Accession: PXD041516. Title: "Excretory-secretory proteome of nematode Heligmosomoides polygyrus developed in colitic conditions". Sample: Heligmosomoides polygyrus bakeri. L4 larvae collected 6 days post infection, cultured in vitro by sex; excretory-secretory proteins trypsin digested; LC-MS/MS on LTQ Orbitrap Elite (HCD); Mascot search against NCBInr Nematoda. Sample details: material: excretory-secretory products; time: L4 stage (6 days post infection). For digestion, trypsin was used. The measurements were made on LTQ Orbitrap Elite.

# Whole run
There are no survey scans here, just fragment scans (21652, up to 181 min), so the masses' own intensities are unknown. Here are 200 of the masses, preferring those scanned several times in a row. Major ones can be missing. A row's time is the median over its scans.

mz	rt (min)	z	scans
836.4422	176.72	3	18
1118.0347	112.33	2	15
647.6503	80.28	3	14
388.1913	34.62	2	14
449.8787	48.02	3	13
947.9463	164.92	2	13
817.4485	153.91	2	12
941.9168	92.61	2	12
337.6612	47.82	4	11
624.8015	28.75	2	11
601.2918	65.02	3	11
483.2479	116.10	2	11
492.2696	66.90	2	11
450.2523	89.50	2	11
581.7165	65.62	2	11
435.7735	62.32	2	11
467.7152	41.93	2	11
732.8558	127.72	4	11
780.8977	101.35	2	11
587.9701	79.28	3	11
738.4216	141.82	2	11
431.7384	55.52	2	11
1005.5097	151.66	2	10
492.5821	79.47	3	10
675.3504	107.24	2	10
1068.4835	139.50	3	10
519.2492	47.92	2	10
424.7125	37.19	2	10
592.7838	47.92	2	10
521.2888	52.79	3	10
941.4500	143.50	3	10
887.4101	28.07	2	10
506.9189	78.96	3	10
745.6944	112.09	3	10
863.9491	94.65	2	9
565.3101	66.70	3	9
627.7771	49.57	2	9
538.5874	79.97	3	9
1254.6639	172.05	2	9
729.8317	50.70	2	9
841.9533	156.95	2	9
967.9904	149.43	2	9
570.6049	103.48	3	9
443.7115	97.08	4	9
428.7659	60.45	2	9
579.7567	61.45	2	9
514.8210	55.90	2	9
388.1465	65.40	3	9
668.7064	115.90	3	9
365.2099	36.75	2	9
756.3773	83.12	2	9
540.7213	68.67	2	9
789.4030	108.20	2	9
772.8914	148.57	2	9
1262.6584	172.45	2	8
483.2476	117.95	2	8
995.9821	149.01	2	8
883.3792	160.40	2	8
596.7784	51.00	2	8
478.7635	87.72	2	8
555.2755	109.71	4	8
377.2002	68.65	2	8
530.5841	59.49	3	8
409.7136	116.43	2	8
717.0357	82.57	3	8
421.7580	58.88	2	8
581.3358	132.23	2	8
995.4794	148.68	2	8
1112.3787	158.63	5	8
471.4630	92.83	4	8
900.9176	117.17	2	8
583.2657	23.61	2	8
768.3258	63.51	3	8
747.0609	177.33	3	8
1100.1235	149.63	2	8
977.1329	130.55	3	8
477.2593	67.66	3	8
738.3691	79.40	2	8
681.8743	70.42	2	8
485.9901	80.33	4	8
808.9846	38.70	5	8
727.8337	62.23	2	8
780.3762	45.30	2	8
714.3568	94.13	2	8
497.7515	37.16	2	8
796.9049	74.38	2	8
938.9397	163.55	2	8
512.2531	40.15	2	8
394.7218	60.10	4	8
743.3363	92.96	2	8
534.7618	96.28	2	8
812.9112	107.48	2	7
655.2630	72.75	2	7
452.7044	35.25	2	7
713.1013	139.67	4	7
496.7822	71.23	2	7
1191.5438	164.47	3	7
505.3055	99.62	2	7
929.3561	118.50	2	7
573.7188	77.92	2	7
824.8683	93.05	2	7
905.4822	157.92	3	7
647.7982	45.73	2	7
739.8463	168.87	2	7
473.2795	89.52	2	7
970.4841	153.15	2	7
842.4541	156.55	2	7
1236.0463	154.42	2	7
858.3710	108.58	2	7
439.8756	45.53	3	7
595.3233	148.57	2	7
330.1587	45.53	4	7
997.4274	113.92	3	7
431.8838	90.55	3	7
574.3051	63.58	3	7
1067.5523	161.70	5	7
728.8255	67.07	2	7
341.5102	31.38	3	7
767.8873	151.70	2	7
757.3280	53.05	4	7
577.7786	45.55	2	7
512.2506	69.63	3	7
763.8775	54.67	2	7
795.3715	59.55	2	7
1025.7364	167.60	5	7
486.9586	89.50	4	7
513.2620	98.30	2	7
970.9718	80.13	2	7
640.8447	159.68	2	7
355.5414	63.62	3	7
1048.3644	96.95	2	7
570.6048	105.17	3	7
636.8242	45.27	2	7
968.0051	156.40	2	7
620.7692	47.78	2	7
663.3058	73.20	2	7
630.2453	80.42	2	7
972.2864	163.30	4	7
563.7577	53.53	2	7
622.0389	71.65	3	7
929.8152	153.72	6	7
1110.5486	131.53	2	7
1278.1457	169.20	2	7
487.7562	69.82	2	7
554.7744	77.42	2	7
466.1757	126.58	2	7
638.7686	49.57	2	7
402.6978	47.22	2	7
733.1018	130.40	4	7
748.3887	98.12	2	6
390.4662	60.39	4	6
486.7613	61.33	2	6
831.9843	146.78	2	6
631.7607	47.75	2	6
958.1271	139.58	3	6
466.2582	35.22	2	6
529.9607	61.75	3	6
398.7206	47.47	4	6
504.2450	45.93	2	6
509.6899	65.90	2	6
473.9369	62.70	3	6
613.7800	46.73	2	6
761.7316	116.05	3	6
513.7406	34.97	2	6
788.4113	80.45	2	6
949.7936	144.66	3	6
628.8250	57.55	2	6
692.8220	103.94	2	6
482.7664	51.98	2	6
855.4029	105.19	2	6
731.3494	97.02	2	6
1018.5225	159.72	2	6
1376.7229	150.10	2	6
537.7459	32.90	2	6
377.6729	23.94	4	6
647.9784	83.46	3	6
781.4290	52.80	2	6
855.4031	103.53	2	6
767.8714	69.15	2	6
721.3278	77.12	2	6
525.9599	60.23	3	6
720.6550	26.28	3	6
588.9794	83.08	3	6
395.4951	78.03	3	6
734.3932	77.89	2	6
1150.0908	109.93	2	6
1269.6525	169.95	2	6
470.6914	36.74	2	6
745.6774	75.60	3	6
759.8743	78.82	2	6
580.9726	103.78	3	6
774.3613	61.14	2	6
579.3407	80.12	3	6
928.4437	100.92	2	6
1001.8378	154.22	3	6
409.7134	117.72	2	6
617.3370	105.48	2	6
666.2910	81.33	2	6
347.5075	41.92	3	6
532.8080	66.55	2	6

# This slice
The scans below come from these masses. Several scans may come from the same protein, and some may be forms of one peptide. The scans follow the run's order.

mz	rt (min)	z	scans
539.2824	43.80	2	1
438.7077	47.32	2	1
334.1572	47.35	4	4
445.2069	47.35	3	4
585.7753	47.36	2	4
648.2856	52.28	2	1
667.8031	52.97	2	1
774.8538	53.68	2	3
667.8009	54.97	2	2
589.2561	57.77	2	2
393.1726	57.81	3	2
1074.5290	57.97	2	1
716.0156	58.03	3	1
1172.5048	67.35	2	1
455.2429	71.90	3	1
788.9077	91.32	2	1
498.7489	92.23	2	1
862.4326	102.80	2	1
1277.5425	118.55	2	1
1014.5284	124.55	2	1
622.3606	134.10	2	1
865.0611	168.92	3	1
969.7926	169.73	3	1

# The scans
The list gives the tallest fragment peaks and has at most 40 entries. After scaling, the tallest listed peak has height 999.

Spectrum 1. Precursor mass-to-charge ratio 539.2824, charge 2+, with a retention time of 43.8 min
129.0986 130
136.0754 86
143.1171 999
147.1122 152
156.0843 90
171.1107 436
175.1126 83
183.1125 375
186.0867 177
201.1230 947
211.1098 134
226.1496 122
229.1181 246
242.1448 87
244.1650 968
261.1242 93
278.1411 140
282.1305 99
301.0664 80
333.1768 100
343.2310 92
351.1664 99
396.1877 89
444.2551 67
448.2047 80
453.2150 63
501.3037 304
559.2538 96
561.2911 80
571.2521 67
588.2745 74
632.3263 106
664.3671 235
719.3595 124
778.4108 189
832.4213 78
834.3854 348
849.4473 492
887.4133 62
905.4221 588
What it could be: {"EVANYGTVPK": "99%"}
Explained peaks:
129.0986 130 ?
136.0754 86 imm. Y
143.1171 999 int. VA-CO
147.1122 152 y_1
156.0843 90 ?
171.1107 436 int. VA
175.1126 83 ?
183.1125 375 ?
186.0867 177 int. AN
201.1230 947 a_2
211.1098 134 b_2-H2O
226.1496 122 ?
229.1181 246 b_2
242.1448 87 ?
244.1650 968 y_2
261.1242 93 ?
278.1411 140 ?
282.1305 99 ?
301.0664 80 ?
333.1768 100 ?
343.2310 92 y_3
351.1664 99 ?
396.1877 89 b_4-H2O
444.2551 67 ?
448.2047 80 ?
453.2150 63 ?
501.3037 304 y_5
559.2538 96 b_5-H2O
561.2911 80 ?
571.2521 67 ?
588.2745 74 ?
632.3263 106 ?
664.3671 235 y_6
719.3595 124 ?
778.4108 189 y_7
832.4213 78 y_8-NH3
834.3854 348 ?
849.4473 492 y_8
887.4133 62 ?
905.4221 588 ?

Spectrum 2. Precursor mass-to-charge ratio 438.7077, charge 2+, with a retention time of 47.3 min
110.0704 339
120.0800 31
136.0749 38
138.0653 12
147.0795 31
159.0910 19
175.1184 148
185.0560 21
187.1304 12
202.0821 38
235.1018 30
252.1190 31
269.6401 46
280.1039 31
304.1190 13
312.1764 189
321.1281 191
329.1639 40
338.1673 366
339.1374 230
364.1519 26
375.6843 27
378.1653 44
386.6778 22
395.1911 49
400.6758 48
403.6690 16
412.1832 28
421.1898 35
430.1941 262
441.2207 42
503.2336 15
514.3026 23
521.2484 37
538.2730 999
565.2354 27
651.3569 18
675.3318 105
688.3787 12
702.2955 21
What it could be: {"SNHPEHR": "99%"}
Explained peaks:
110.0704 339 imm. H
120.0800 31 ?
136.0749 38 ?
138.0653 12 ?
147.0795 31 ?
159.0910 19 ?
175.1184 148 y_1
185.0560 21 b_2-NH3
187.1304 12 ?
202.0821 38 b_2
235.1018 30 ?
252.1190 31 ?
269.6401 46 y_4++
280.1039 31 ?
304.1190 13 ?
312.1764 189 y_2
321.1281 191 b_3-H2O
329.1639 40 y_5-H2O++
338.1673 366 y_5++
339.1374 230 b_3
364.1519 26 ?
375.6843 27 ?
378.1653 44 ?
386.6778 22 y_6-NH3++
395.1911 49 y_6++
400.6758 48 ?
403.6690 16 ?
412.1832 28 ?
421.1898 35 ?
430.1941 262 prec-NH3++
441.2207 42 y_3
503.2336 15 ?
514.3026 23 ?
521.2484 37 y_4-NH3
538.2730 999 y_4
565.2354 27 b_5
651.3569 18 ?
675.3318 105 y_5
688.3787 12 ?
702.2955 21 b_6

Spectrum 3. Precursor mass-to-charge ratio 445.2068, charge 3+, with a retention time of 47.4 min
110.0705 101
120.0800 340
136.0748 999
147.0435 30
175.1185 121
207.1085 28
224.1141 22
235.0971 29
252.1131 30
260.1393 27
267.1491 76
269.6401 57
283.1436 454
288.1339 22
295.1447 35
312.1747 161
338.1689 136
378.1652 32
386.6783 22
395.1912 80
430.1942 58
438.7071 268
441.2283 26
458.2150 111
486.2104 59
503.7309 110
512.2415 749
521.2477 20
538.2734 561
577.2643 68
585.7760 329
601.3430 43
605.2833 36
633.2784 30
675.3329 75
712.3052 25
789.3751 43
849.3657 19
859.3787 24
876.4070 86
Compared with scan 2, this peptide measures about 457.20 Da heavier. Shared peaks include that scan's y_1, y_2, y_4, y_4++, y_5, y_5++ and y_6++.
What it could be: {"YFFSNHPEHR": "99%"}
Explained peaks:
110.0705 101 imm. H
120.0800 340 imm. F
136.0748 999 imm. Y
147.0435 30 ?
175.1185 121 y_1
207.1085 28 ?
224.1141 22 ?
235.0971 29 ?
252.1131 30 ?
260.1393 27 ?
267.1491 76 int. FF-CO
269.6401 57 y_4++
283.1436 454 a_2
288.1339 22 ?
295.1447 35 int. FF
312.1747 161 y_2
338.1689 136 y_5++
378.1652 32 ?
386.6783 22 y_6-NH3++
395.1912 80 y_6++
430.1942 58 y_7-NH3++
438.7071 268 y_7++
441.2283 26 ?
458.2150 111 ?
486.2104 59 int. FSNH
503.7309 110 y_8-NH3++
512.2415 749 y_8++
521.2477 20 y_4-NH3
538.2734 561 y_4
577.2643 68 y_9-NH3++
585.7760 329 y_9++
601.3430 43 ?
605.2833 36 ?
633.2784 30 ?
675.3329 75 y_5
712.3052 25 ?
789.3751 43 y_6
849.3657 19 ?
859.3787 24 y_7-NH3
876.4070 86 y_7

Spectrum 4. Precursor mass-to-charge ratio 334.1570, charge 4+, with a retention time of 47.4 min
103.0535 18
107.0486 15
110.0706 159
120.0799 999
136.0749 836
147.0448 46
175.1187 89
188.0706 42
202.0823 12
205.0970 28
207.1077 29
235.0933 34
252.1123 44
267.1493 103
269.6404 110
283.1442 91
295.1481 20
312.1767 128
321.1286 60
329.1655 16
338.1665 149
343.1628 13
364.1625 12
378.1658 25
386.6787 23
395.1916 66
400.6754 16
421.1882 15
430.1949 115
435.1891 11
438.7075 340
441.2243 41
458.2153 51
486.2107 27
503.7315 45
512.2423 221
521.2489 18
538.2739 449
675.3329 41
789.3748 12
The same neutral mass as scan 3, in a different charge state and at about the same time. The peaks in common include that scan's y_4, y_4++, y_5, y_5++, y_6, y_6++, y_7++ and y_8++.
What it could be: {"YFFSNHPEHR": "99%"}
Explained peaks:
103.0535 18 ?
107.0486 15 ?
110.0706 159 imm. H
120.0799 999 imm. F
136.0749 836 imm. Y
147.0448 46 ?
175.1187 89 y_1
188.0706 42 ?
202.0823 12 int. SN
205.0970 28 ?
207.1077 29 ?
235.0933 34 ?
252.1123 44 ?
267.1493 103 ?
269.6404 110 y_4++
283.1442 91 a_2
295.1481 20 y_2-NH3
312.1767 128 y_2
321.1286 60 ?
329.1655 16 y_5-H2O++
338.1665 149 y_5++
343.1628 13 ?
364.1625 12 int. HPE
378.1658 25 ?
386.6787 23 y_6-NH3++
395.1916 66 y_6++
400.6754 16 ?
421.1882 15 ?
430.1949 115 y_7-NH3++
435.1891 11 ?
438.7075 340 y_7++
441.2243 41 y_3
458.2153 51 ?
486.2107 27 int. FSNH
503.7315 45 y_8-NH3++
512.2423 221 y_8++
521.2489 18 y_4-NH3
538.2739 449 y_4
675.3329 41 y_5
789.3748 12 y_6

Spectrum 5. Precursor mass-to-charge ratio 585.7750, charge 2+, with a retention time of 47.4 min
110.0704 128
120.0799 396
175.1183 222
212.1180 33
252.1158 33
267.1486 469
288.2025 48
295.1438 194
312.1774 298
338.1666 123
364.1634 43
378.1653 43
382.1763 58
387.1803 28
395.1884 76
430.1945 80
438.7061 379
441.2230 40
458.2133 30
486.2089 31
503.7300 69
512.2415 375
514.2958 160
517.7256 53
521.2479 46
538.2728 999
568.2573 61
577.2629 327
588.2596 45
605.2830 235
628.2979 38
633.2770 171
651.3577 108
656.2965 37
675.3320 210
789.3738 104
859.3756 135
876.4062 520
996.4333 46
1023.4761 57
Relative to scan 3, this peptide measures about 163.06 Da lighter. Shared peaks include scan 3's y_4, y_5, y_5++, y_6, y_6++, y_7, y_7++ and y_8++.
What it could be: {"FFSNHPEHR": "99%"}
Explained peaks:
110.0704 128 imm. H
120.0799 396 imm. F
175.1183 222 y_1
212.1180 33 ?
252.1158 33 ?
267.1486 469 a_2
288.2025 48 ?
295.1438 194 b_2
312.1774 298 y_2
338.1666 123 y_5++
364.1634 43 b_3-H2O
378.1653 43 ?
382.1763 58 b_3
387.1803 28 ?
395.1884 76 y_6++
430.1945 80 b_7++
438.7061 379 y_7++
441.2230 40 y_3
458.2133 30 ?
486.2089 31 int. FSNH
503.7300 69 y_8-NH3++
512.2415 375 y_8++
514.2958 160 ?
517.7256 53 ?
521.2479 46 y_4-NH3
538.2728 999 y_4
568.2573 61 ?
577.2629 327 prec-NH3++
588.2596 45 ?
605.2830 235 a_5
628.2979 38 ?
633.2770 171 b_5
651.3577 108 ?
656.2965 37 ?
675.3320 210 y_5
789.3738 104 y_6
859.3756 135 b_7
876.4062 520 y_7
996.4333 46 b_8
1023.4761 57 y_8

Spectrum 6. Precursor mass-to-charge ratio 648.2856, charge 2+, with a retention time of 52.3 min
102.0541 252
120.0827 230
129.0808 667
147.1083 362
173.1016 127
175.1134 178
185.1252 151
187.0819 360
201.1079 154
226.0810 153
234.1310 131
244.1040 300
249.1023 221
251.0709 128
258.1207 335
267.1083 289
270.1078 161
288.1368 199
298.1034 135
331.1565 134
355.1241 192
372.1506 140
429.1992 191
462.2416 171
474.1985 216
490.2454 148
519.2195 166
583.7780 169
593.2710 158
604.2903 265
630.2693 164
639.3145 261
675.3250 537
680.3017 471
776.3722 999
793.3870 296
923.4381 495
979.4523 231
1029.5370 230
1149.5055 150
What it could be: {"EGEGELSMTADR via the M+1 peak": "90%"}
Explained peaks:
102.0541 252 a_1
120.0827 230 ?
129.0808 667 ?
147.1083 362 ?
173.1016 127 ?
175.1134 178 ?
185.1252 151 ?
187.0819 360 ?
201.1079 154 ?
226.0810 153 ?
234.1310 131 ?
244.1040 300 ?
249.1023 221 ?
251.0709 128 ?
258.1207 335 ?
267.1083 289 ?
270.1078 161 ?
288.1368 199 ?
298.1034 135 b_3-H2O
331.1565 134 ?
355.1241 192 b_4-H2O
372.1506 140 ?
429.1992 191 int. EGEL
462.2416 171 ?
474.1985 216 ?
490.2454 148 ?
519.2195 166 ?
583.7780 169 ?
593.2710 158 y_5
604.2903 265 ?
630.2693 164 ?
639.3145 261 ?
675.3250 537 ?
680.3017 471 y_6
776.3722 999 y_7-NH3
793.3870 296 y_7
923.4381 495 ?
979.4523 231 y_9
1029.5370 230 ?
1149.5055 150 ?

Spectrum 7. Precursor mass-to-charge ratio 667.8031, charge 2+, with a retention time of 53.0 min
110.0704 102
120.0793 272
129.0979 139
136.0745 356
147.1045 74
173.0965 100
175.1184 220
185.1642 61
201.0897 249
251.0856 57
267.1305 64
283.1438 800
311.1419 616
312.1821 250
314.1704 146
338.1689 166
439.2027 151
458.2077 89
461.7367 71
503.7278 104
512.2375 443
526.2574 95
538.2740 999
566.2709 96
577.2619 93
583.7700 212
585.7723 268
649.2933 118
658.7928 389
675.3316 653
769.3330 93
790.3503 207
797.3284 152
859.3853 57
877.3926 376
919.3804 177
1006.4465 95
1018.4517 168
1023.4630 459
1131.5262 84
Against scan 4, the neutral mass is about 0.99 Da heavier. The peaks in common include that scan's y_1, y_2, y_4, y_5 and y_5++. Shifted by that mass, divided by the ion's charge: that scan's y_6 to 790.3503, y_7++ to 439.2027.
What it could be: {"YFFSN(+0.98)HPEHR": "75%", "YFFSNHPEHR via the M+1 peak": "15%"}
The 1 Da shift has two readings: isotope or deamidation.
Explained peaks (top candidate):
110.0704 102 imm. H
120.0793 272 imm. F
129.0979 139 ?
136.0745 356 imm. Y
147.1045 74 ?
173.0965 100 ?
175.1184 220 y_1
185.1642 61 ?
201.0897 249 ?
251.0856 57 ?
267.1305 64 ?
283.1438 800 a_2
311.1419 616 b_2
312.1821 250 y_2
314.1704 146 ?
338.1689 166 y_5++
439.2027 151 y_7++
458.2077 89 b_3
461.7367 71 ?
503.7278 104 y_8-H2O++
512.2375 443 ?
526.2574 95 ?
538.2740 999 y_4
566.2709 96 ?
577.2619 93 y_9-H2O++
583.7700 212 ?
585.7723 268 ?
649.2933 118 ?
658.7928 389 prec-H2O++
675.3316 653 y_5
769.3330 93 a_6
790.3503 207 y_6
797.3284 152 b_6
859.3853 57 y_7-H2O
877.3926 376 y_7
919.3804 177 ?
1006.4465 95 y_8-H2O
1018.4517 168 ?
1023.4630 459 ?
1131.5262 84 ?

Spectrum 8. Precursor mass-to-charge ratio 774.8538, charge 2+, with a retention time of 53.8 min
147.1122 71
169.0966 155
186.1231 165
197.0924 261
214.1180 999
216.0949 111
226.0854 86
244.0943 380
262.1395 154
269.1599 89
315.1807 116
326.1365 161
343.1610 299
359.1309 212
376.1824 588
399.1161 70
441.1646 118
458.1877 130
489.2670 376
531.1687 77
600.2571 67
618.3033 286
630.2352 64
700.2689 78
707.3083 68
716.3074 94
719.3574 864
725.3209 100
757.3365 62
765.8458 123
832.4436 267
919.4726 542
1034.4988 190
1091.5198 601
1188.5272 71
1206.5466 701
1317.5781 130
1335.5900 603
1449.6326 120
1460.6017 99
What it could be: {"VNEDGDSITEINDK": "99%"}
Explained peaks:
147.1122 71 y_1
169.0966 155 ?
186.1231 165 a_2
197.0924 261 b_2-NH3
214.1180 999 b_2
216.0949 111 ?
226.0854 86 ?
244.0943 380 int. NE
262.1395 154 y_2
269.1599 89 ?
315.1807 116 ?
326.1365 161 b_3-NH3
343.1610 299 b_3
359.1309 212 ?
376.1824 588 y_3
399.1161 70 ?
441.1646 118 b_4-NH3
458.1877 130 b_4
489.2670 376 y_4
531.1687 77 ?
600.2571 67 ?
618.3033 286 y_5
630.2352 64 b_6
700.2689 78 ?
707.3083 68 ?
716.3074 94 ?
719.3574 864 y_6
725.3209 100 y_13++
757.3365 62 ?
765.8458 123 prec-H2O++
832.4436 267 y_7
919.4726 542 y_8
1034.4988 190 y_9
1091.5198 601 y_10
1188.5272 71 y_11-H2O
1206.5466 701 y_11
1317.5781 130 y_12-H2O
1335.5900 603 y_12
1449.6326 120 y_13
1460.6017 99 ?

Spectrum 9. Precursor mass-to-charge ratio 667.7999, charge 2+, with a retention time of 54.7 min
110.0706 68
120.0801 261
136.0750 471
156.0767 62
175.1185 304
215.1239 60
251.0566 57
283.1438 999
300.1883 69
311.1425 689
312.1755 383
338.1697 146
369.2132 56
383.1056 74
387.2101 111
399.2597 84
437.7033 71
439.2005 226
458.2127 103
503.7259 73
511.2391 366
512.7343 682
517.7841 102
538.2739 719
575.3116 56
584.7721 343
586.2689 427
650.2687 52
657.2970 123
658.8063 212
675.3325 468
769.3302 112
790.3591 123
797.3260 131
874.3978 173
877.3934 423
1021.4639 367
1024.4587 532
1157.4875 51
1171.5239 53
Compared with scan 4, this peptide measures about 0.99 Da heavier. Recurring here: scan 4's y_1, y_2, y_4, y_5 and y_5++. Moved by the same mass, divided by the ion's charge: scan 4's y_6 to 790.3591, y_7++ to 439.2005, y_8++ to 512.7343.
What it could be: {"YFFSN(+0.98)HPEHR": "99%"}
Explained peaks:
110.0706 68 imm. H
120.0801 261 imm. F
136.0750 471 imm. Y
156.0767 62 ?
175.1185 304 y_1
215.1239 60 ?
251.0566 57 ?
283.1438 999 a_2
300.1883 69 ?
311.1425 689 b_2
312.1755 383 y_2
338.1697 146 y_5++
369.2132 56 ?
383.1056 74 ?
387.2101 111 ?
399.2597 84 ?
437.7033 71 ?
439.2005 226 y_7++
458.2127 103 b_3
503.7259 73 y_8-H2O++
511.2391 366 ?
512.7343 682 y_8++
517.7841 102 ?
538.2739 719 y_4
575.3116 56 ?
584.7721 343 ?
586.2689 427 y_9++
650.2687 52 ?
657.2970 123 ?
658.8063 212 ?
675.3325 468 y_5
769.3302 112 a_6
790.3591 123 y_6
797.3260 131 b_6
874.3978 173 ?
877.3934 423 y_7
1021.4639 367 ?
1024.4587 532 y_8
1157.4875 51 ?
1171.5239 53 y_9

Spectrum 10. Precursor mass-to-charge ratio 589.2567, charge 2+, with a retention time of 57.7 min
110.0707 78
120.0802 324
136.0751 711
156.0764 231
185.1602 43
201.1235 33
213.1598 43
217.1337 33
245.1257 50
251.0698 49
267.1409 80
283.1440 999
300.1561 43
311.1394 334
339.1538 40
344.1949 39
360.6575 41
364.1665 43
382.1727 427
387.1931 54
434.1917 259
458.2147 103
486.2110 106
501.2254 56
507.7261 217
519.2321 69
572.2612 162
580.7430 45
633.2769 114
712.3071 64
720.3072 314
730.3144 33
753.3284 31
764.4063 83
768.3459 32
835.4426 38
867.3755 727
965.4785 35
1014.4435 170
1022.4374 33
Against scan 3, this peptide measures about 156.10 Da lighter. Shifted by that mass: that scan's y_2 to 156.0764 (y_1 here), y_4 to 382.1727 (y_3 here), y_5 to 519.2321 (y_4 here), y_6 to 633.2769 (y_5 here), y_7 to 720.3072 (y_6 here).
What it could be: {"YFFSNHPEH": "99%"}
Explained peaks:
110.0707 78 imm. H
120.0802 324 imm. F
136.0751 711 imm. Y
156.0764 231 y_1
185.1602 43 ?
201.1235 33 ?
213.1598 43 ?
217.1337 33 ?
245.1257 50 ?
251.0698 49 ?
267.1409 80 ?
283.1440 999 a_2
300.1561 43 ?
311.1394 334 b_2
339.1538 40 ?
344.1949 39 ?
360.6575 41 y_6++
364.1665 43 y_3-H2O
382.1727 427 y_3
387.1931 54 ?
434.1917 259 y_7++
458.2147 103 ?
486.2110 106 int. FSNH
501.2254 56 y_4-H2O
507.7261 217 y_8++
519.2321 69 y_4
572.2612 162 ?
580.7430 45 prec-NH3++
633.2769 114 y_5
712.3071 64 ?
720.3072 314 y_6
730.3144 33 ?
753.3284 31 ?
764.4063 83 ?
768.3459 32 ?
835.4426 38 ?
867.3755 727 y_7
965.4785 35 ?
1014.4435 170 y_8
1022.4374 33 b_8

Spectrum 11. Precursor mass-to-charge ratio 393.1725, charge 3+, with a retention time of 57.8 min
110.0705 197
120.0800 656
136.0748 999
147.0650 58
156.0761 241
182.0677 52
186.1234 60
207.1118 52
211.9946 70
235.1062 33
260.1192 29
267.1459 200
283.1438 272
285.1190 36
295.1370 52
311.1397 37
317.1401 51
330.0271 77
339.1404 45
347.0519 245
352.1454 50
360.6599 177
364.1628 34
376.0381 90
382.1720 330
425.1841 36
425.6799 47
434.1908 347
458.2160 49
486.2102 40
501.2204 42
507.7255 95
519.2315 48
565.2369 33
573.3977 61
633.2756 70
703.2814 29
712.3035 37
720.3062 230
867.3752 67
Same neutral mass as scan 10, at another charge and at about the same time. Shared peaks include scan 10's y_3, y_4, y_5, y_6, y_6++, y_7, y_7++ and y_8++.
What it could be: {"YFFSNHPEH": "99%"}
Explained peaks:
110.0705 197 imm. H
120.0800 656 imm. F
136.0748 999 imm. Y
147.0650 58 ?
156.0761 241 y_1
182.0677 52 ?
186.1234 60 ?
207.1118 52 int. FS-CO
211.9946 70 ?
235.1062 33 int. FS
260.1192 29 y_4++
267.1459 200 ?
283.1438 272 a_2
285.1190 36 y_2
295.1370 52 ?
311.1397 37 b_2
317.1401 51 y_5++
330.0271 77 ?
339.1404 45 int. SNH
347.0519 245 ?
352.1454 50 y_6-NH3++
360.6599 177 y_6++
364.1628 34 y_3-H2O
376.0381 90 ?
382.1720 330 y_3
425.1841 36 y_7-H2O++
425.6799 47 y_7-NH3++
434.1908 347 y_7++
458.2160 49 ?
486.2102 40 int. FSNH
501.2204 42 y_4-H2O
507.7255 95 y_8++
519.2315 48 y_4
565.2369 33 ?
573.3977 61 ?
633.2756 70 y_5
703.2814 29 y_6-NH3
712.3035 37 ?
720.3062 230 y_6
867.3752 67 y_7

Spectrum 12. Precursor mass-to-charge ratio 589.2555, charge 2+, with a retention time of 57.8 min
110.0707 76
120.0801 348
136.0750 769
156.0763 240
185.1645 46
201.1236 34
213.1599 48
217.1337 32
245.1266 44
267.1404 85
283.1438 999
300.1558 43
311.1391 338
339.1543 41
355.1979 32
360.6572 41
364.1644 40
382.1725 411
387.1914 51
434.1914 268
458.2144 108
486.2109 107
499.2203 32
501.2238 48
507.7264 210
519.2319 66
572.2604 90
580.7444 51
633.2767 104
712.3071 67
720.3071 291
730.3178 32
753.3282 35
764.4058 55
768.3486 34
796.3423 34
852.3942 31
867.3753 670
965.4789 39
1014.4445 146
The same neutral mass as scan 11, at another charge and at about the same time. Shared peaks include scan 11's y_3, y_4, y_5, y_6, y_6++, y_7, y_7++ and y_8++.
What it could be: {"YFFSNHPEH": "99%"}
Explained peaks:
110.0707 76 imm. H
120.0801 348 imm. F
136.0750 769 imm. Y
156.0763 240 y_1
185.1645 46 ?
201.1236 34 ?
213.1599 48 ?
217.1337 32 ?
245.1266 44 ?
267.1404 85 ?
283.1438 999 a_2
300.1558 43 ?
311.1391 338 b_2
339.1543 41 ?
355.1979 32 ?
360.6572 41 y_6++
364.1644 40 y_3-H2O
382.1725 411 y_3
387.1914 51 ?
434.1914 268 y_7++
458.2144 108 ?
486.2109 107 int. FSNH
499.2203 32 ?
501.2238 48 y_4-H2O
507.7264 210 y_8++
519.2319 66 y_4
572.2604 90 ?
580.7444 51 prec-NH3++
633.2767 104 y_5
712.3071 67 ?
720.3071 291 y_6
730.3178 32 ?
753.3282 35 ?
764.4058 55 ?
768.3486 34 a_6
796.3423 34 b_6
852.3942 31 ?
867.3753 670 y_7
965.4789 39 ?
1014.4445 146 y_8

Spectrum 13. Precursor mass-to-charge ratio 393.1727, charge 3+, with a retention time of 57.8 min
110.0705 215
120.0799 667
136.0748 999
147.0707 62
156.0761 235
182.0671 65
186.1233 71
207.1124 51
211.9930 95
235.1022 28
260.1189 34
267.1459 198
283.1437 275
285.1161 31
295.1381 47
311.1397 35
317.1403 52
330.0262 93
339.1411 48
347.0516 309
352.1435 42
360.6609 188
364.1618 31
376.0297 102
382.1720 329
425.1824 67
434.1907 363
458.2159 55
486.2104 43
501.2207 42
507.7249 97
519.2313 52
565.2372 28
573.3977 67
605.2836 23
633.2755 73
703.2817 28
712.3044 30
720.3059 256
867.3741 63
Same neutral mass as scan 12, at another charge and at about the same time. Recurring here: that scan's y_3, y_4, y_5, y_6, y_6++, y_7, y_7++ and y_8++.
What it could be: {"YFFSNHPEH": "99%"}
Explained peaks:
110.0705 215 imm. H
120.0799 667 imm. F
136.0748 999 imm. Y
147.0707 62 ?
156.0761 235 y_1
182.0671 65 ?
186.1233 71 ?
207.1124 51 ?
211.9930 95 ?
235.1022 28 ?
260.1189 34 y_4++
267.1459 198 ?
283.1437 275 a_2
285.1161 31 y_2
295.1381 47 ?
311.1397 35 b_2
317.1403 52 y_5++
330.0262 93 ?
339.1411 48 int. SNH
347.0516 309 ?
352.1435 42 y_6-NH3++
360.6609 188 y_6++
364.1618 31 y_3-H2O
376.0297 102 ?
382.1720 329 y_3
425.1824 67 y_7-H2O++
434.1907 363 y_7++
458.2159 55 ?
486.2104 43 int. FSNH
501.2207 42 y_4-H2O
507.7249 97 y_8++
519.2313 52 y_4
565.2372 28 ?
573.3977 67 ?
605.2836 23 ?
633.2755 73 y_5
703.2817 28 y_6-NH3
712.3044 30 ?
720.3059 256 y_6
867.3741 63 y_7

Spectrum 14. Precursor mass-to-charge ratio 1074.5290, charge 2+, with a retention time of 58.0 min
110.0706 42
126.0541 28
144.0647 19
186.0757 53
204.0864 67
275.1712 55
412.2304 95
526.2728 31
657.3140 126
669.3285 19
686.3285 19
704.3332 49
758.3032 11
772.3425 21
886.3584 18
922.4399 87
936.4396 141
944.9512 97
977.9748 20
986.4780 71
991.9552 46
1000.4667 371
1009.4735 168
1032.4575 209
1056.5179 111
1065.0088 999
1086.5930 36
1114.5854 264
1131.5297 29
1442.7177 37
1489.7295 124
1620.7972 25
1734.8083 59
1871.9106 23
What it could be: {"SSSANTRPTIVPYDMNHQK via the M+2 peak": "99%"}
Explained peaks:
110.0706 42 imm. H
126.0541 28 ?
144.0647 19 ?
186.0757 53 ?
204.0864 67 ?
275.1712 55 y_2
412.2304 95 y_3
526.2728 31 y_4
657.3140 126 y_5
669.3285 19 ?
686.3285 19 b_7-H2O
704.3332 49 b_7
758.3032 11 ?
772.3425 21 y_6
886.3584 18 ?
922.4399 87 ?
936.4396 141 b_17++
944.9512 97 ?
977.9748 20 y_17-NH3++
986.4780 71 ?
991.9552 46 b_18-NH3++
1000.4667 371 b_18++
1009.4735 168 ?
1032.4575 209 y_8
1056.5179 111 ?
1065.0088 999 prec-NH3++
1086.5930 36 a_11
1114.5854 264 b_11
1131.5297 29 y_9
1442.7177 37 y_12
1489.7295 124 b_14
1620.7972 25 ?
1734.8083 59 b_16
1871.9106 23 ?

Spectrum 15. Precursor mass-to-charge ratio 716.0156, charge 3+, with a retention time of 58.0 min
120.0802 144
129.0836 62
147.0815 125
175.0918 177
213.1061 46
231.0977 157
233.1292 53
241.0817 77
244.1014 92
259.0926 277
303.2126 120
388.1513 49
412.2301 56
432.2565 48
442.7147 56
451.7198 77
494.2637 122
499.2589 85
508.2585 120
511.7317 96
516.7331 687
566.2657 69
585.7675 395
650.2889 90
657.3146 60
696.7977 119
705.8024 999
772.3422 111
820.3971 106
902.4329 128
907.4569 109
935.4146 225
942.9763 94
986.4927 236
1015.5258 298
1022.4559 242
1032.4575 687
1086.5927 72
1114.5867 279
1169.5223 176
What it could be: {"SSSANTRPTIVPYDMNHQK": "99%"}
Explained peaks:
120.0802 144 ?
129.0836 62 ?
147.0815 125 ?
175.0918 177 ?
213.1061 46 ?
231.0977 157 ?
233.1292 53 ?
241.0817 77 ?
244.1014 92 ?
259.0926 277 ?
303.2126 120 ?
388.1513 49 ?
412.2301 56 y_3
432.2565 48 ?
442.7147 56 b_9-H2O++
451.7198 77 b_9++
494.2637 122 ?
499.2589 85 b_10-H2O++
508.2585 120 b_10++
511.7317 96 ?
516.7331 687 y_8++
566.2657 69 y_9++
585.7675 395 ?
650.2889 90 ?
657.3146 60 y_5
696.7977 119 ?
705.8024 999 ?
772.3422 111 y_6
820.3971 106 ?
902.4329 128 b_9
907.4569 109 y_15++
935.4146 225 y_7
942.9763 94 y_16++
986.4927 236 y_17++
1015.5258 298 b_10
1022.4559 242 ?
1032.4575 687 y_8
1086.5927 72 a_11
1114.5867 279 b_11
1169.5223 176 ?

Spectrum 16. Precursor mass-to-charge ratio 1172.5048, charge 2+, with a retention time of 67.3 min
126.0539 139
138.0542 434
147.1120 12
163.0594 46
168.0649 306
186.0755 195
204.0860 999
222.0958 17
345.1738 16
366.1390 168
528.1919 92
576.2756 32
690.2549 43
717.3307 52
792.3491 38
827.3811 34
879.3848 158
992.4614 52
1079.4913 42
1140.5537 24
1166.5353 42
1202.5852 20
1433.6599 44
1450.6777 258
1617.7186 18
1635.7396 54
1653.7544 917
What it could be: {"GLN(+892.32)SSISTDDWQK via the M+1 peak": "90%"}
Explained peaks:
126.0539 139 ?
138.0542 434 HexNAc fragment oxonium
147.1120 12 y_1
163.0594 46 ?
168.0649 306 HexNAc-2H2O oxonium
186.0755 195 HexNAc-H2O oxonium
204.0860 999 HexNAc oxonium
222.0958 17 ?
345.1738 16 ?
366.1390 168 HexHexNAc oxonium
528.1919 92 Hex2HexNAc oxonium
576.2756 32 y_4
690.2549 43 ?
717.3307 52 ?
792.3491 38 y_6
827.3811 34 Y1++
879.3848 158 y_7
992.4614 52 y_8
1079.4913 42 y_9
1140.5537 24 ?
1166.5353 42 y_10
1202.5852 20 ?
1433.6599 44 ?
1450.6777 258 Y0
1617.7186 18 ?
1635.7396 54 ?
1653.7544 917 Y1

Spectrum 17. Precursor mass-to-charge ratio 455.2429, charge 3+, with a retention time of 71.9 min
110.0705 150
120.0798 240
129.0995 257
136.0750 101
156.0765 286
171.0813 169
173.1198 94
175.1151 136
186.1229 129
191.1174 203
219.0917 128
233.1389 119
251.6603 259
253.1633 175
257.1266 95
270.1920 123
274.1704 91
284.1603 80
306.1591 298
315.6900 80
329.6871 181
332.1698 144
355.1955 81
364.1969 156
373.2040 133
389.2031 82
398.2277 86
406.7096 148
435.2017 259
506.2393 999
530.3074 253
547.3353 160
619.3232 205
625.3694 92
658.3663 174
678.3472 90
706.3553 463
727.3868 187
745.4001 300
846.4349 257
What it could be: {"LRPYQSLAEMR": "99%"}
Explained peaks:
110.0705 150 ?
120.0798 240 ?
129.0995 257 ?
136.0750 101 imm. Y
156.0765 286 ?
171.0813 169 ?
173.1198 94 ?
175.1151 136 ?
186.1229 129 ?
191.1174 203 ?
219.0917 128 ?
233.1389 119 ?
251.6603 259 ?
253.1633 175 b_2-NH3
257.1266 95 ?
270.1920 123 b_2
274.1704 91 ?
284.1603 80 ?
306.1591 298 y_2
315.6900 80 ?
329.6871 181 b_5++
332.1698 144 ?
355.1955 81 ?
364.1969 156 b_6-H2O++
373.2040 133 b_6++
389.2031 82 ?
398.2277 86 ?
406.7096 148 ?
435.2017 259 y_3
506.2393 999 y_4
530.3074 253 b_4
547.3353 160 ?
619.3232 205 y_5
625.3694 92 ?
658.3663 174 b_5
678.3472 90 ?
706.3553 463 y_6
727.3868 187 b_6-H2O
745.4001 300 b_6
846.4349 257 ?

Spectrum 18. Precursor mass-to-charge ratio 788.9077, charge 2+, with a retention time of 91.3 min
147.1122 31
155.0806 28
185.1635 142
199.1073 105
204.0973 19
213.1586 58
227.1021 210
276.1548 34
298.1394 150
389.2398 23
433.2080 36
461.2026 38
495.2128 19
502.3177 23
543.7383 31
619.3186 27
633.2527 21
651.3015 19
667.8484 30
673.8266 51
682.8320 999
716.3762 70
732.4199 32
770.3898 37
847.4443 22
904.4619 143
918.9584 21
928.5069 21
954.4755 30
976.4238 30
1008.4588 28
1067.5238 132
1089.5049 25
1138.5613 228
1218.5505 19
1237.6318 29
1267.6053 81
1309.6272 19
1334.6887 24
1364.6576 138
What it could be: {"LVPEAYGDTELLEK": "99%"}
Explained peaks:
147.1122 31 y_1
155.0806 28 ?
185.1635 142 a_2
199.1073 105 int. PE-CO
204.0973 19 ?
213.1586 58 b_2
227.1021 210 int. PE
276.1548 34 y_2
298.1394 150 int. PEA
389.2398 23 y_3
433.2080 36 ?
461.2026 38 int. PEAY
495.2128 19 ?
502.3177 23 y_4
543.7383 31 ?
619.3186 27 ?
633.2527 21 int. PEAYGD
651.3015 19 ?
667.8484 30 ?
673.8266 51 y_12-H2O++
682.8320 999 y_12++
716.3762 70 ?
732.4199 32 y_6
770.3898 37 ?
847.4443 22 y_7
904.4619 143 y_8
918.9584 21 ?
928.5069 21 ?
954.4755 30 ?
976.4238 30 ?
1008.4588 28 ?
1067.5238 132 y_9
1089.5049 25 ?
1138.5613 228 y_10
1218.5505 19 ?
1237.6318 29 ?
1267.6053 81 y_11
1309.6272 19 ?
1334.6887 24 ?
1364.6576 138 y_12

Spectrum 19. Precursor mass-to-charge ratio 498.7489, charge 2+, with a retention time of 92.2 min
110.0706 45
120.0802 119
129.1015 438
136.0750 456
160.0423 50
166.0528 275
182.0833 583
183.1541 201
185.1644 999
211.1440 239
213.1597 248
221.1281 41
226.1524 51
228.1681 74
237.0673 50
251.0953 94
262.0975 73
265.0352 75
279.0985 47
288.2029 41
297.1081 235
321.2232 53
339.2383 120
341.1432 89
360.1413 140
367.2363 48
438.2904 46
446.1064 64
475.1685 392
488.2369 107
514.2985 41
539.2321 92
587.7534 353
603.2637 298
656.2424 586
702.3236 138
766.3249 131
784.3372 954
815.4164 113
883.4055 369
What it could be: {"IVKPLC(+45.99)DY": "99%"}
Explained peaks:
110.0706 45 ?
120.0802 119 ?
129.1015 438 ?
136.0750 456 imm. Y
160.0423 50 ?
166.0528 275 ?
182.0833 583 y_1
183.1541 201 ?
185.1644 999 a_2
211.1440 239 b_4-NH3++
213.1597 248 b_2
221.1281 41 ?
226.1524 51 ?
228.1681 74 ?
237.0673 50 ?
251.0953 94 ?
262.0975 73 ?
265.0352 75 ?
279.0985 47 y_2-H2O
288.2029 41 ?
297.1081 235 y_2
321.2232 53 ?
339.2383 120 int. KPL
341.1432 89 ?
360.1413 140 int. PLC(+45.99)
367.2363 48 ?
438.2904 46 ?
446.1064 64 y_3
475.1685 392 int. PLC(+45.99)D
488.2369 107 int. KPLC(+45.99)
514.2985 41 ?
539.2321 92 ?
587.7534 353 ?
603.2637 298 ?
656.2424 586 y_5
702.3236 138 ?
766.3249 131 y_6-H2O
784.3372 954 y_6
815.4164 113 b_7
883.4055 369 y_7

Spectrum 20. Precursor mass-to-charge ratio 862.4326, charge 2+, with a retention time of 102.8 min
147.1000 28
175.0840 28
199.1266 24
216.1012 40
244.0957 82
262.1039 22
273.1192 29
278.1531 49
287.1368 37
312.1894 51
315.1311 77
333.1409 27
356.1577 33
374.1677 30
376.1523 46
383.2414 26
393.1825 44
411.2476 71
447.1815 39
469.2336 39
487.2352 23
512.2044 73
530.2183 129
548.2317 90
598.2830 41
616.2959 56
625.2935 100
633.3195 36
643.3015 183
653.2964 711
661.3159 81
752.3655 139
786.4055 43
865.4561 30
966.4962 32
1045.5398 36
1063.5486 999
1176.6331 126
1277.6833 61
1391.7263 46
What it could be: {"SSSANTLPTIVPYDMK": "99%"}
Explained peaks:
147.1000 28 ?
175.0840 28 ?
199.1266 24 ?
216.1012 40 ?
244.0957 82 b_3-H2O
262.1039 22 b_3
273.1192 29 int. SAN
278.1531 49 y_2
287.1368 37 int. ANT
312.1894 51 int. TLP
315.1311 77 b_4-H2O
333.1409 27 b_4
356.1577 33 ?
374.1677 30 int. SANT
376.1523 46 y_3-NH3
383.2414 26 ?
393.1825 44 y_3
411.2476 71 ?
447.1815 39 b_5
469.2336 39 ?
487.2352 23 ?
512.2044 73 ?
530.2183 129 b_6-H2O
548.2317 90 b_6
598.2830 41 ?
616.2959 56 ?
625.2935 100 ?
633.3195 36 a_7
643.3015 183 b_7-H2O
653.2964 711 y_5
661.3159 81 b_7
752.3655 139 y_6
786.4055 43 ?
865.4561 30 y_7
966.4962 32 y_8
1045.5398 36 y_9-H2O
1063.5486 999 y_9
1176.6331 126 y_10
1277.6833 61 y_11
1391.7263 46 y_12

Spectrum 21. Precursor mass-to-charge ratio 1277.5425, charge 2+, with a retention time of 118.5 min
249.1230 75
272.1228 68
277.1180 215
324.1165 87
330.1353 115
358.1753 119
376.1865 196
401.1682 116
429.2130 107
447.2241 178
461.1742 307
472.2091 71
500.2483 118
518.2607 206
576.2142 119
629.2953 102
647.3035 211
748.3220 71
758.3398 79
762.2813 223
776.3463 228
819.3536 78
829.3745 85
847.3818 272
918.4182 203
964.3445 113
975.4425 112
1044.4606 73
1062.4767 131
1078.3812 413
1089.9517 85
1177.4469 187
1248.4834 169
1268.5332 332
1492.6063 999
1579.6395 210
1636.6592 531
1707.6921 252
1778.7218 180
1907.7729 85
What it could be: {"EFVAAEEAAGSPFAVNSDWDHC(+45.99)R": "99%"}
Explained peaks:
249.1230 75 a_2
272.1228 68 int. AAE
277.1180 215 b_2
324.1165 87 y_2
330.1353 115 ?
358.1753 119 b_3-H2O
376.1865 196 b_3
401.1682 116 int. AAEE
429.2130 107 b_4-H2O
447.2241 178 b_4
461.1742 307 y_3
472.2091 71 ?
500.2483 118 b_5-H2O
518.2607 206 b_5
576.2142 119 ?
629.2953 102 b_6-H2O
647.3035 211 b_6
748.3220 71 ?
758.3398 79 b_7-H2O
762.2813 223 y_5
776.3463 228 b_7
819.3536 78 ?
829.3745 85 b_8-H2O
847.3818 272 b_8
918.4182 203 b_9
964.3445 113 y_7
975.4425 112 b_10
1044.4606 73 b_11-H2O
1062.4767 131 b_11
1078.3812 413 y_8
1089.9517 85 y_20++
1177.4469 187 y_9
1248.4834 169 y_10
1268.5332 332 prec-H2O++
1492.6063 999 y_12
1579.6395 210 y_13
1636.6592 531 y_14
1707.6921 252 y_15
1778.7218 180 y_16
1907.7729 85 y_17

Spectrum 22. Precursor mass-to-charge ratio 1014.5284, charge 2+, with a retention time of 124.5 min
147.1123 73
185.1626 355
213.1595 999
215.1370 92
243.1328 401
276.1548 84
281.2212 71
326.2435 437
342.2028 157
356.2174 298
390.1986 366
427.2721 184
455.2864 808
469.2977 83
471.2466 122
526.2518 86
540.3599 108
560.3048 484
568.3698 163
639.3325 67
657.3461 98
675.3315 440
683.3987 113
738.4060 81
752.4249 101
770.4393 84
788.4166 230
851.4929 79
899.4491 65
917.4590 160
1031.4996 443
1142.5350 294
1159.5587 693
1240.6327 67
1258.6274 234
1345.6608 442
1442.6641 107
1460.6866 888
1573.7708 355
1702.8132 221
What it could be: {"VLIEIDSVQNEIDGLNEK": "99%"}
Explained peaks:
147.1123 73 y_1
185.1626 355 a_2
213.1595 999 b_2
215.1370 92 int. IE-CO
243.1328 401 int. IE
276.1548 84 y_2
281.2212 71 ?
326.2435 437 b_3
342.2028 157 ?
356.2174 298 int. LIE
390.1986 366 y_3
427.2721 184 ?
455.2864 808 b_4
469.2977 83 ?
471.2466 122 int. IEID
526.2518 86 ?
540.3599 108 ?
560.3048 484 y_5
568.3698 163 b_5
639.3325 67 ?
657.3461 98 ?
675.3315 440 y_6
683.3987 113 b_6
738.4060 81 ?
752.4249 101 b_7-H2O
770.4393 84 ?
788.4166 230 y_7
851.4929 79 b_8-H2O
899.4491 65 y_8-H2O
917.4590 160 y_8
1031.4996 443 y_9
1142.5350 294 y_10-NH3
1159.5587 693 y_10
1240.6327 67 b_11
1258.6274 234 y_11
1345.6608 442 y_12
1442.6641 107 y_13-H2O
1460.6866 888 y_13
1573.7708 355 y_14
1702.8132 221 y_15

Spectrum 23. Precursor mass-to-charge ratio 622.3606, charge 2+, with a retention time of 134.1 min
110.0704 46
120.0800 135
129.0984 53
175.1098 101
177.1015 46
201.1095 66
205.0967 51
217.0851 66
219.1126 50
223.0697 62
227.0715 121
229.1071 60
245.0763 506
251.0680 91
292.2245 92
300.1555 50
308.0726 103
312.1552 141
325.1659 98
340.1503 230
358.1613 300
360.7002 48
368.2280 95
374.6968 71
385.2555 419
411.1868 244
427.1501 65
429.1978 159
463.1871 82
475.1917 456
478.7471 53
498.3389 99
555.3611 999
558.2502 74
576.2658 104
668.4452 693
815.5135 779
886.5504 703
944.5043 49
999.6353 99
What it could be: {"EDIAFLGIPIR": "90%"}
Explained peaks:
110.0704 46 ?
120.0800 135 imm. F
129.0984 53 ?
175.1098 101 ?
177.1015 46 ?
201.1095 66 ?
205.0967 51 ?
217.0851 66 ?
219.1126 50 int. AF
223.0697 62 ?
227.0715 121 ?
229.1071 60 ?
245.0763 506 b_2
251.0680 91 ?
292.2245 92 ?
300.1555 50 int. DIA
308.0726 103 ?
312.1552 141 ?
325.1659 98 ?
340.1503 230 b_3-H2O
358.1613 300 b_3
360.7002 48 ?
368.2280 95 y_3-NH3
374.6968 71 ?
385.2555 419 y_3
411.1868 244 b_4-H2O
427.1501 65 ?
429.1978 159 b_4
463.1871 82 ?
475.1917 456 ?
478.7471 53 ?
498.3389 99 y_4
555.3611 999 y_5
558.2502 74 b_5-H2O
576.2658 104 b_5
668.4452 693 y_6
815.5135 779 y_7
886.5504 703 y_8
944.5043 49 ?
999.6353 99 y_9

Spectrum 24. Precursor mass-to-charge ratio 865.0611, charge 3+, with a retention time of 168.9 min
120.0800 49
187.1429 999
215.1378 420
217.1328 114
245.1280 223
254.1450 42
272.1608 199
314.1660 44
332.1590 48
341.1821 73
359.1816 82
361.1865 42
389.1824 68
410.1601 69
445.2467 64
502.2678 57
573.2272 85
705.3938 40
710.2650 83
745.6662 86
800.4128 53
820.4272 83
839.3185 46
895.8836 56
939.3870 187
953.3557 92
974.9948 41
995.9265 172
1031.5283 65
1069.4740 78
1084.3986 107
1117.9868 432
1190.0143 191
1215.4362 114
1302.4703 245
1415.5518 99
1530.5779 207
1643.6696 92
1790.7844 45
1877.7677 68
What it could be: {"TLGSPFISFIDLSMMNEHYNC(+45.99)K": "99%"}
Explained peaks:
120.0800 49 imm. F
187.1429 999 a_2
215.1378 420 b_2
217.1328 114 int. PF-CO
245.1280 223 int. PF
254.1450 42 b_3-H2O
272.1608 199 b_3
314.1660 44 ?
332.1590 48 int. SPF
341.1821 73 b_4-H2O
359.1816 82 ?
361.1865 42 ?
389.1824 68 int. GSPF
410.1601 69 ?
445.2467 64 int. SPFI
502.2678 57 ?
573.2272 85 ?
705.3938 40 int. PFISFI
710.2650 83 y_5
745.6662 86 ?
800.4128 53 ?
820.4272 83 ?
839.3185 46 y_6
895.8836 56 y_14++
939.3870 187 y_15++
953.3557 92 y_7
974.9948 41 ?
995.9265 172 y_16++
1031.5283 65 ?
1069.4740 78 y_17++
1084.3986 107 y_8
1117.9868 432 y_18++
1190.0143 191 y_20++
1215.4362 114 y_9
1302.4703 245 y_10
1415.5518 99 y_11
1530.5779 207 y_12
1643.6696 92 y_13
1790.7844 45 ?
1877.7677 68 y_15

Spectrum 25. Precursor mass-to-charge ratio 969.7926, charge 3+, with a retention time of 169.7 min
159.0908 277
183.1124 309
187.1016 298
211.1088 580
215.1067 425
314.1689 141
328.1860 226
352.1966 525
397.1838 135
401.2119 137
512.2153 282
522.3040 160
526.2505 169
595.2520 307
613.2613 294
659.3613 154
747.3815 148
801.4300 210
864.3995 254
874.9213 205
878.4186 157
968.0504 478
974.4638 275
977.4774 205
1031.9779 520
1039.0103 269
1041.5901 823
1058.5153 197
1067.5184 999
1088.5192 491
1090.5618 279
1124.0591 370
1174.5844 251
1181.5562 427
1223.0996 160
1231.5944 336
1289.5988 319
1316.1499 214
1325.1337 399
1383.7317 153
What it could be: {"DVLSEWLDAQFGGEVNDHSVFDNLAK via the M+2 peak": "90%"}
Explained peaks:
159.0908 277 imm. W
183.1124 309 ?
187.1016 298 ?
211.1088 580 ?
215.1067 425 b_2
314.1689 141 ?
328.1860 226 b_3
352.1966 525 ?
397.1838 135 ?
401.2119 137 ?
512.2153 282 ?
522.3040 160 ?
526.2505 169 b_5-H2O
595.2520 307 ?
613.2613 294 ?
659.3613 154 ?
747.3815 148 ?
801.4300 210 ?
864.3995 254 ?
874.9213 205 y_16++
878.4186 157 ?
968.0504 478 ?
974.4638 275 y_18++
977.4774 205 ?
1031.9779 520 y_19++
1039.0103 269 ?
1041.5901 823 ?
1058.5153 197 ?
1067.5184 999 ?
1088.5192 491 y_20++
1090.5618 279 ?
1124.0591 370 ?
1174.5844 251 ?
1181.5562 427 y_21++
1223.0996 160 ?
1231.5944 336 ?
1289.5988 319 y_23++
1316.1499 214 ?
1325.1337 399 ?
1383.7317 153 ?

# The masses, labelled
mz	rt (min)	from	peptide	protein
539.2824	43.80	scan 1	EVANYGTVPK	Sulfhydryl oxidase (A0A183G339)
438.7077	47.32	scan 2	SNHPEHR	GLOBIN domain-containing protein (A0A183G1J6)
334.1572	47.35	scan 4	YFFSNHPEHR	GLOBIN domain-containing protein (A0A183G1J6)
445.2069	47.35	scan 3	YFFSNHPEHR	GLOBIN domain-containing protein (A0A183G1J6)
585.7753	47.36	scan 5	FFSNHPEHR	GLOBIN domain-containing protein (A0A183G1J6)
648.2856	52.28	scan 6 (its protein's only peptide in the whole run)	EGEGELSMTADR via the M+1 peak	Cysteine--tRNA ligase, cytoplasmic (A0A3P8BY08) (rests on one peptide)
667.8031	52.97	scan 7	YFFSN(+0.98)HPEHR (uncertain)	GLOBIN domain-containing protein (A0A183G1J6)
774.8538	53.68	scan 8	VNEDGDSITEINDK	Zinc metalloproteinase (A0A183GL53)
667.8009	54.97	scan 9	YFFSN(+0.98)HPEHR	GLOBIN domain-containing protein (A0A183G1J6)
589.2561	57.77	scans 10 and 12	YFFSNHPEH	GLOBIN domain-containing protein (A0A183G1J6)
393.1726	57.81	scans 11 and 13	YFFSNHPEH	GLOBIN domain-containing protein (A0A183G1J6)
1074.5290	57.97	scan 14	SSSANTRPTIVPYDMNHQK via the M+2 peak	a variant or close relative of Zinc metalloproteinase (A0A183GL53)
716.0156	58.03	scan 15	SSSANTRPTIVPYDMNHQK	a variant or close relative of Zinc metalloproteinase (A0A183GL53)
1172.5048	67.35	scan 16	GLN(+892.32)SSISTDDWQK via the M+1 peak	Sulfhydryl oxidase (A0A183G339)
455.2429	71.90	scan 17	LRPYQSLAEMR	Sulfhydryl oxidase (A0A183G339)
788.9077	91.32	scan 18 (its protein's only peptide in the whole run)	LVPEAYGDTELLEK	Cysteine--tRNA ligase, cytoplasmic (A0A3P8BY08) (rests on one peptide)
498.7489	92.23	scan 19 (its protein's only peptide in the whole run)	IVKPLC(+45.99)DY	Uncharacterized protein (A0A3P8AD34) (rests on one peptide)
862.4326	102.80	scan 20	SSSANTLPTIVPYDMK	Zinc metalloproteinase (A0A183GL53)
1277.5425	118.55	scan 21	EFVAAEEAAGSPFAVNSDWDHC(+45.99)R	Sulfhydryl oxidase (A0A183G339)
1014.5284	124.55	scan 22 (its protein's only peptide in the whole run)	VLIEIDSVQNEIDGLNEK	Protein SET (A0A3P8DST4) (rests on one peptide)
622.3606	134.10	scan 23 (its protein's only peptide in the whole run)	EDIAFLGIPIR	PB1 domain-containing protein (A0A183G0W6) (rests on one peptide)
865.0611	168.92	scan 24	TLGSPFISFIDLSMMNEHYNC(+45.99)K	Zinc metalloproteinase (A0A183GL53)
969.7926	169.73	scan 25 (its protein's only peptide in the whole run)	DVLSEWLDAQFGGEVNDHSVFDNLAK via the M+2 peak	Cysteine--tRNA ligase, cytoplasmic (A0A3P8BY08) (rests on one peptide)

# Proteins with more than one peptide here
- Scans 1, 16, 17 and 21: 4 peptides of Sulfhydryl oxidase (HPBE_LOCUS15787, A0A183G339). These scans cover residues 16-25, 136-146 and 386-421 of its 497 residues.
- Scans 2, 3, 4, 5, 7, 9, 10, 11, 12 and 13: 4 peptides of GLOBIN domain-containing protein (HPBE_LOCUS15075, A0A183G1J6). These scans cover residues 53-62 of its 176 residues.
- Scans 6, 18 and 25: 3 peptides of Cysteine--tRNA ligase, cytoplasmic (HPBE_LOCUS8708, A0A3P8BY08). These scans cover residues 189-214, 284-297 and 301-312 of its 695 residues.
- Scans 8, 14, 15, 20 and 24: 4 peptides of Zinc metalloproteinase (HPBE_LOCUS23422, A0A183GL53) or of its close relatives.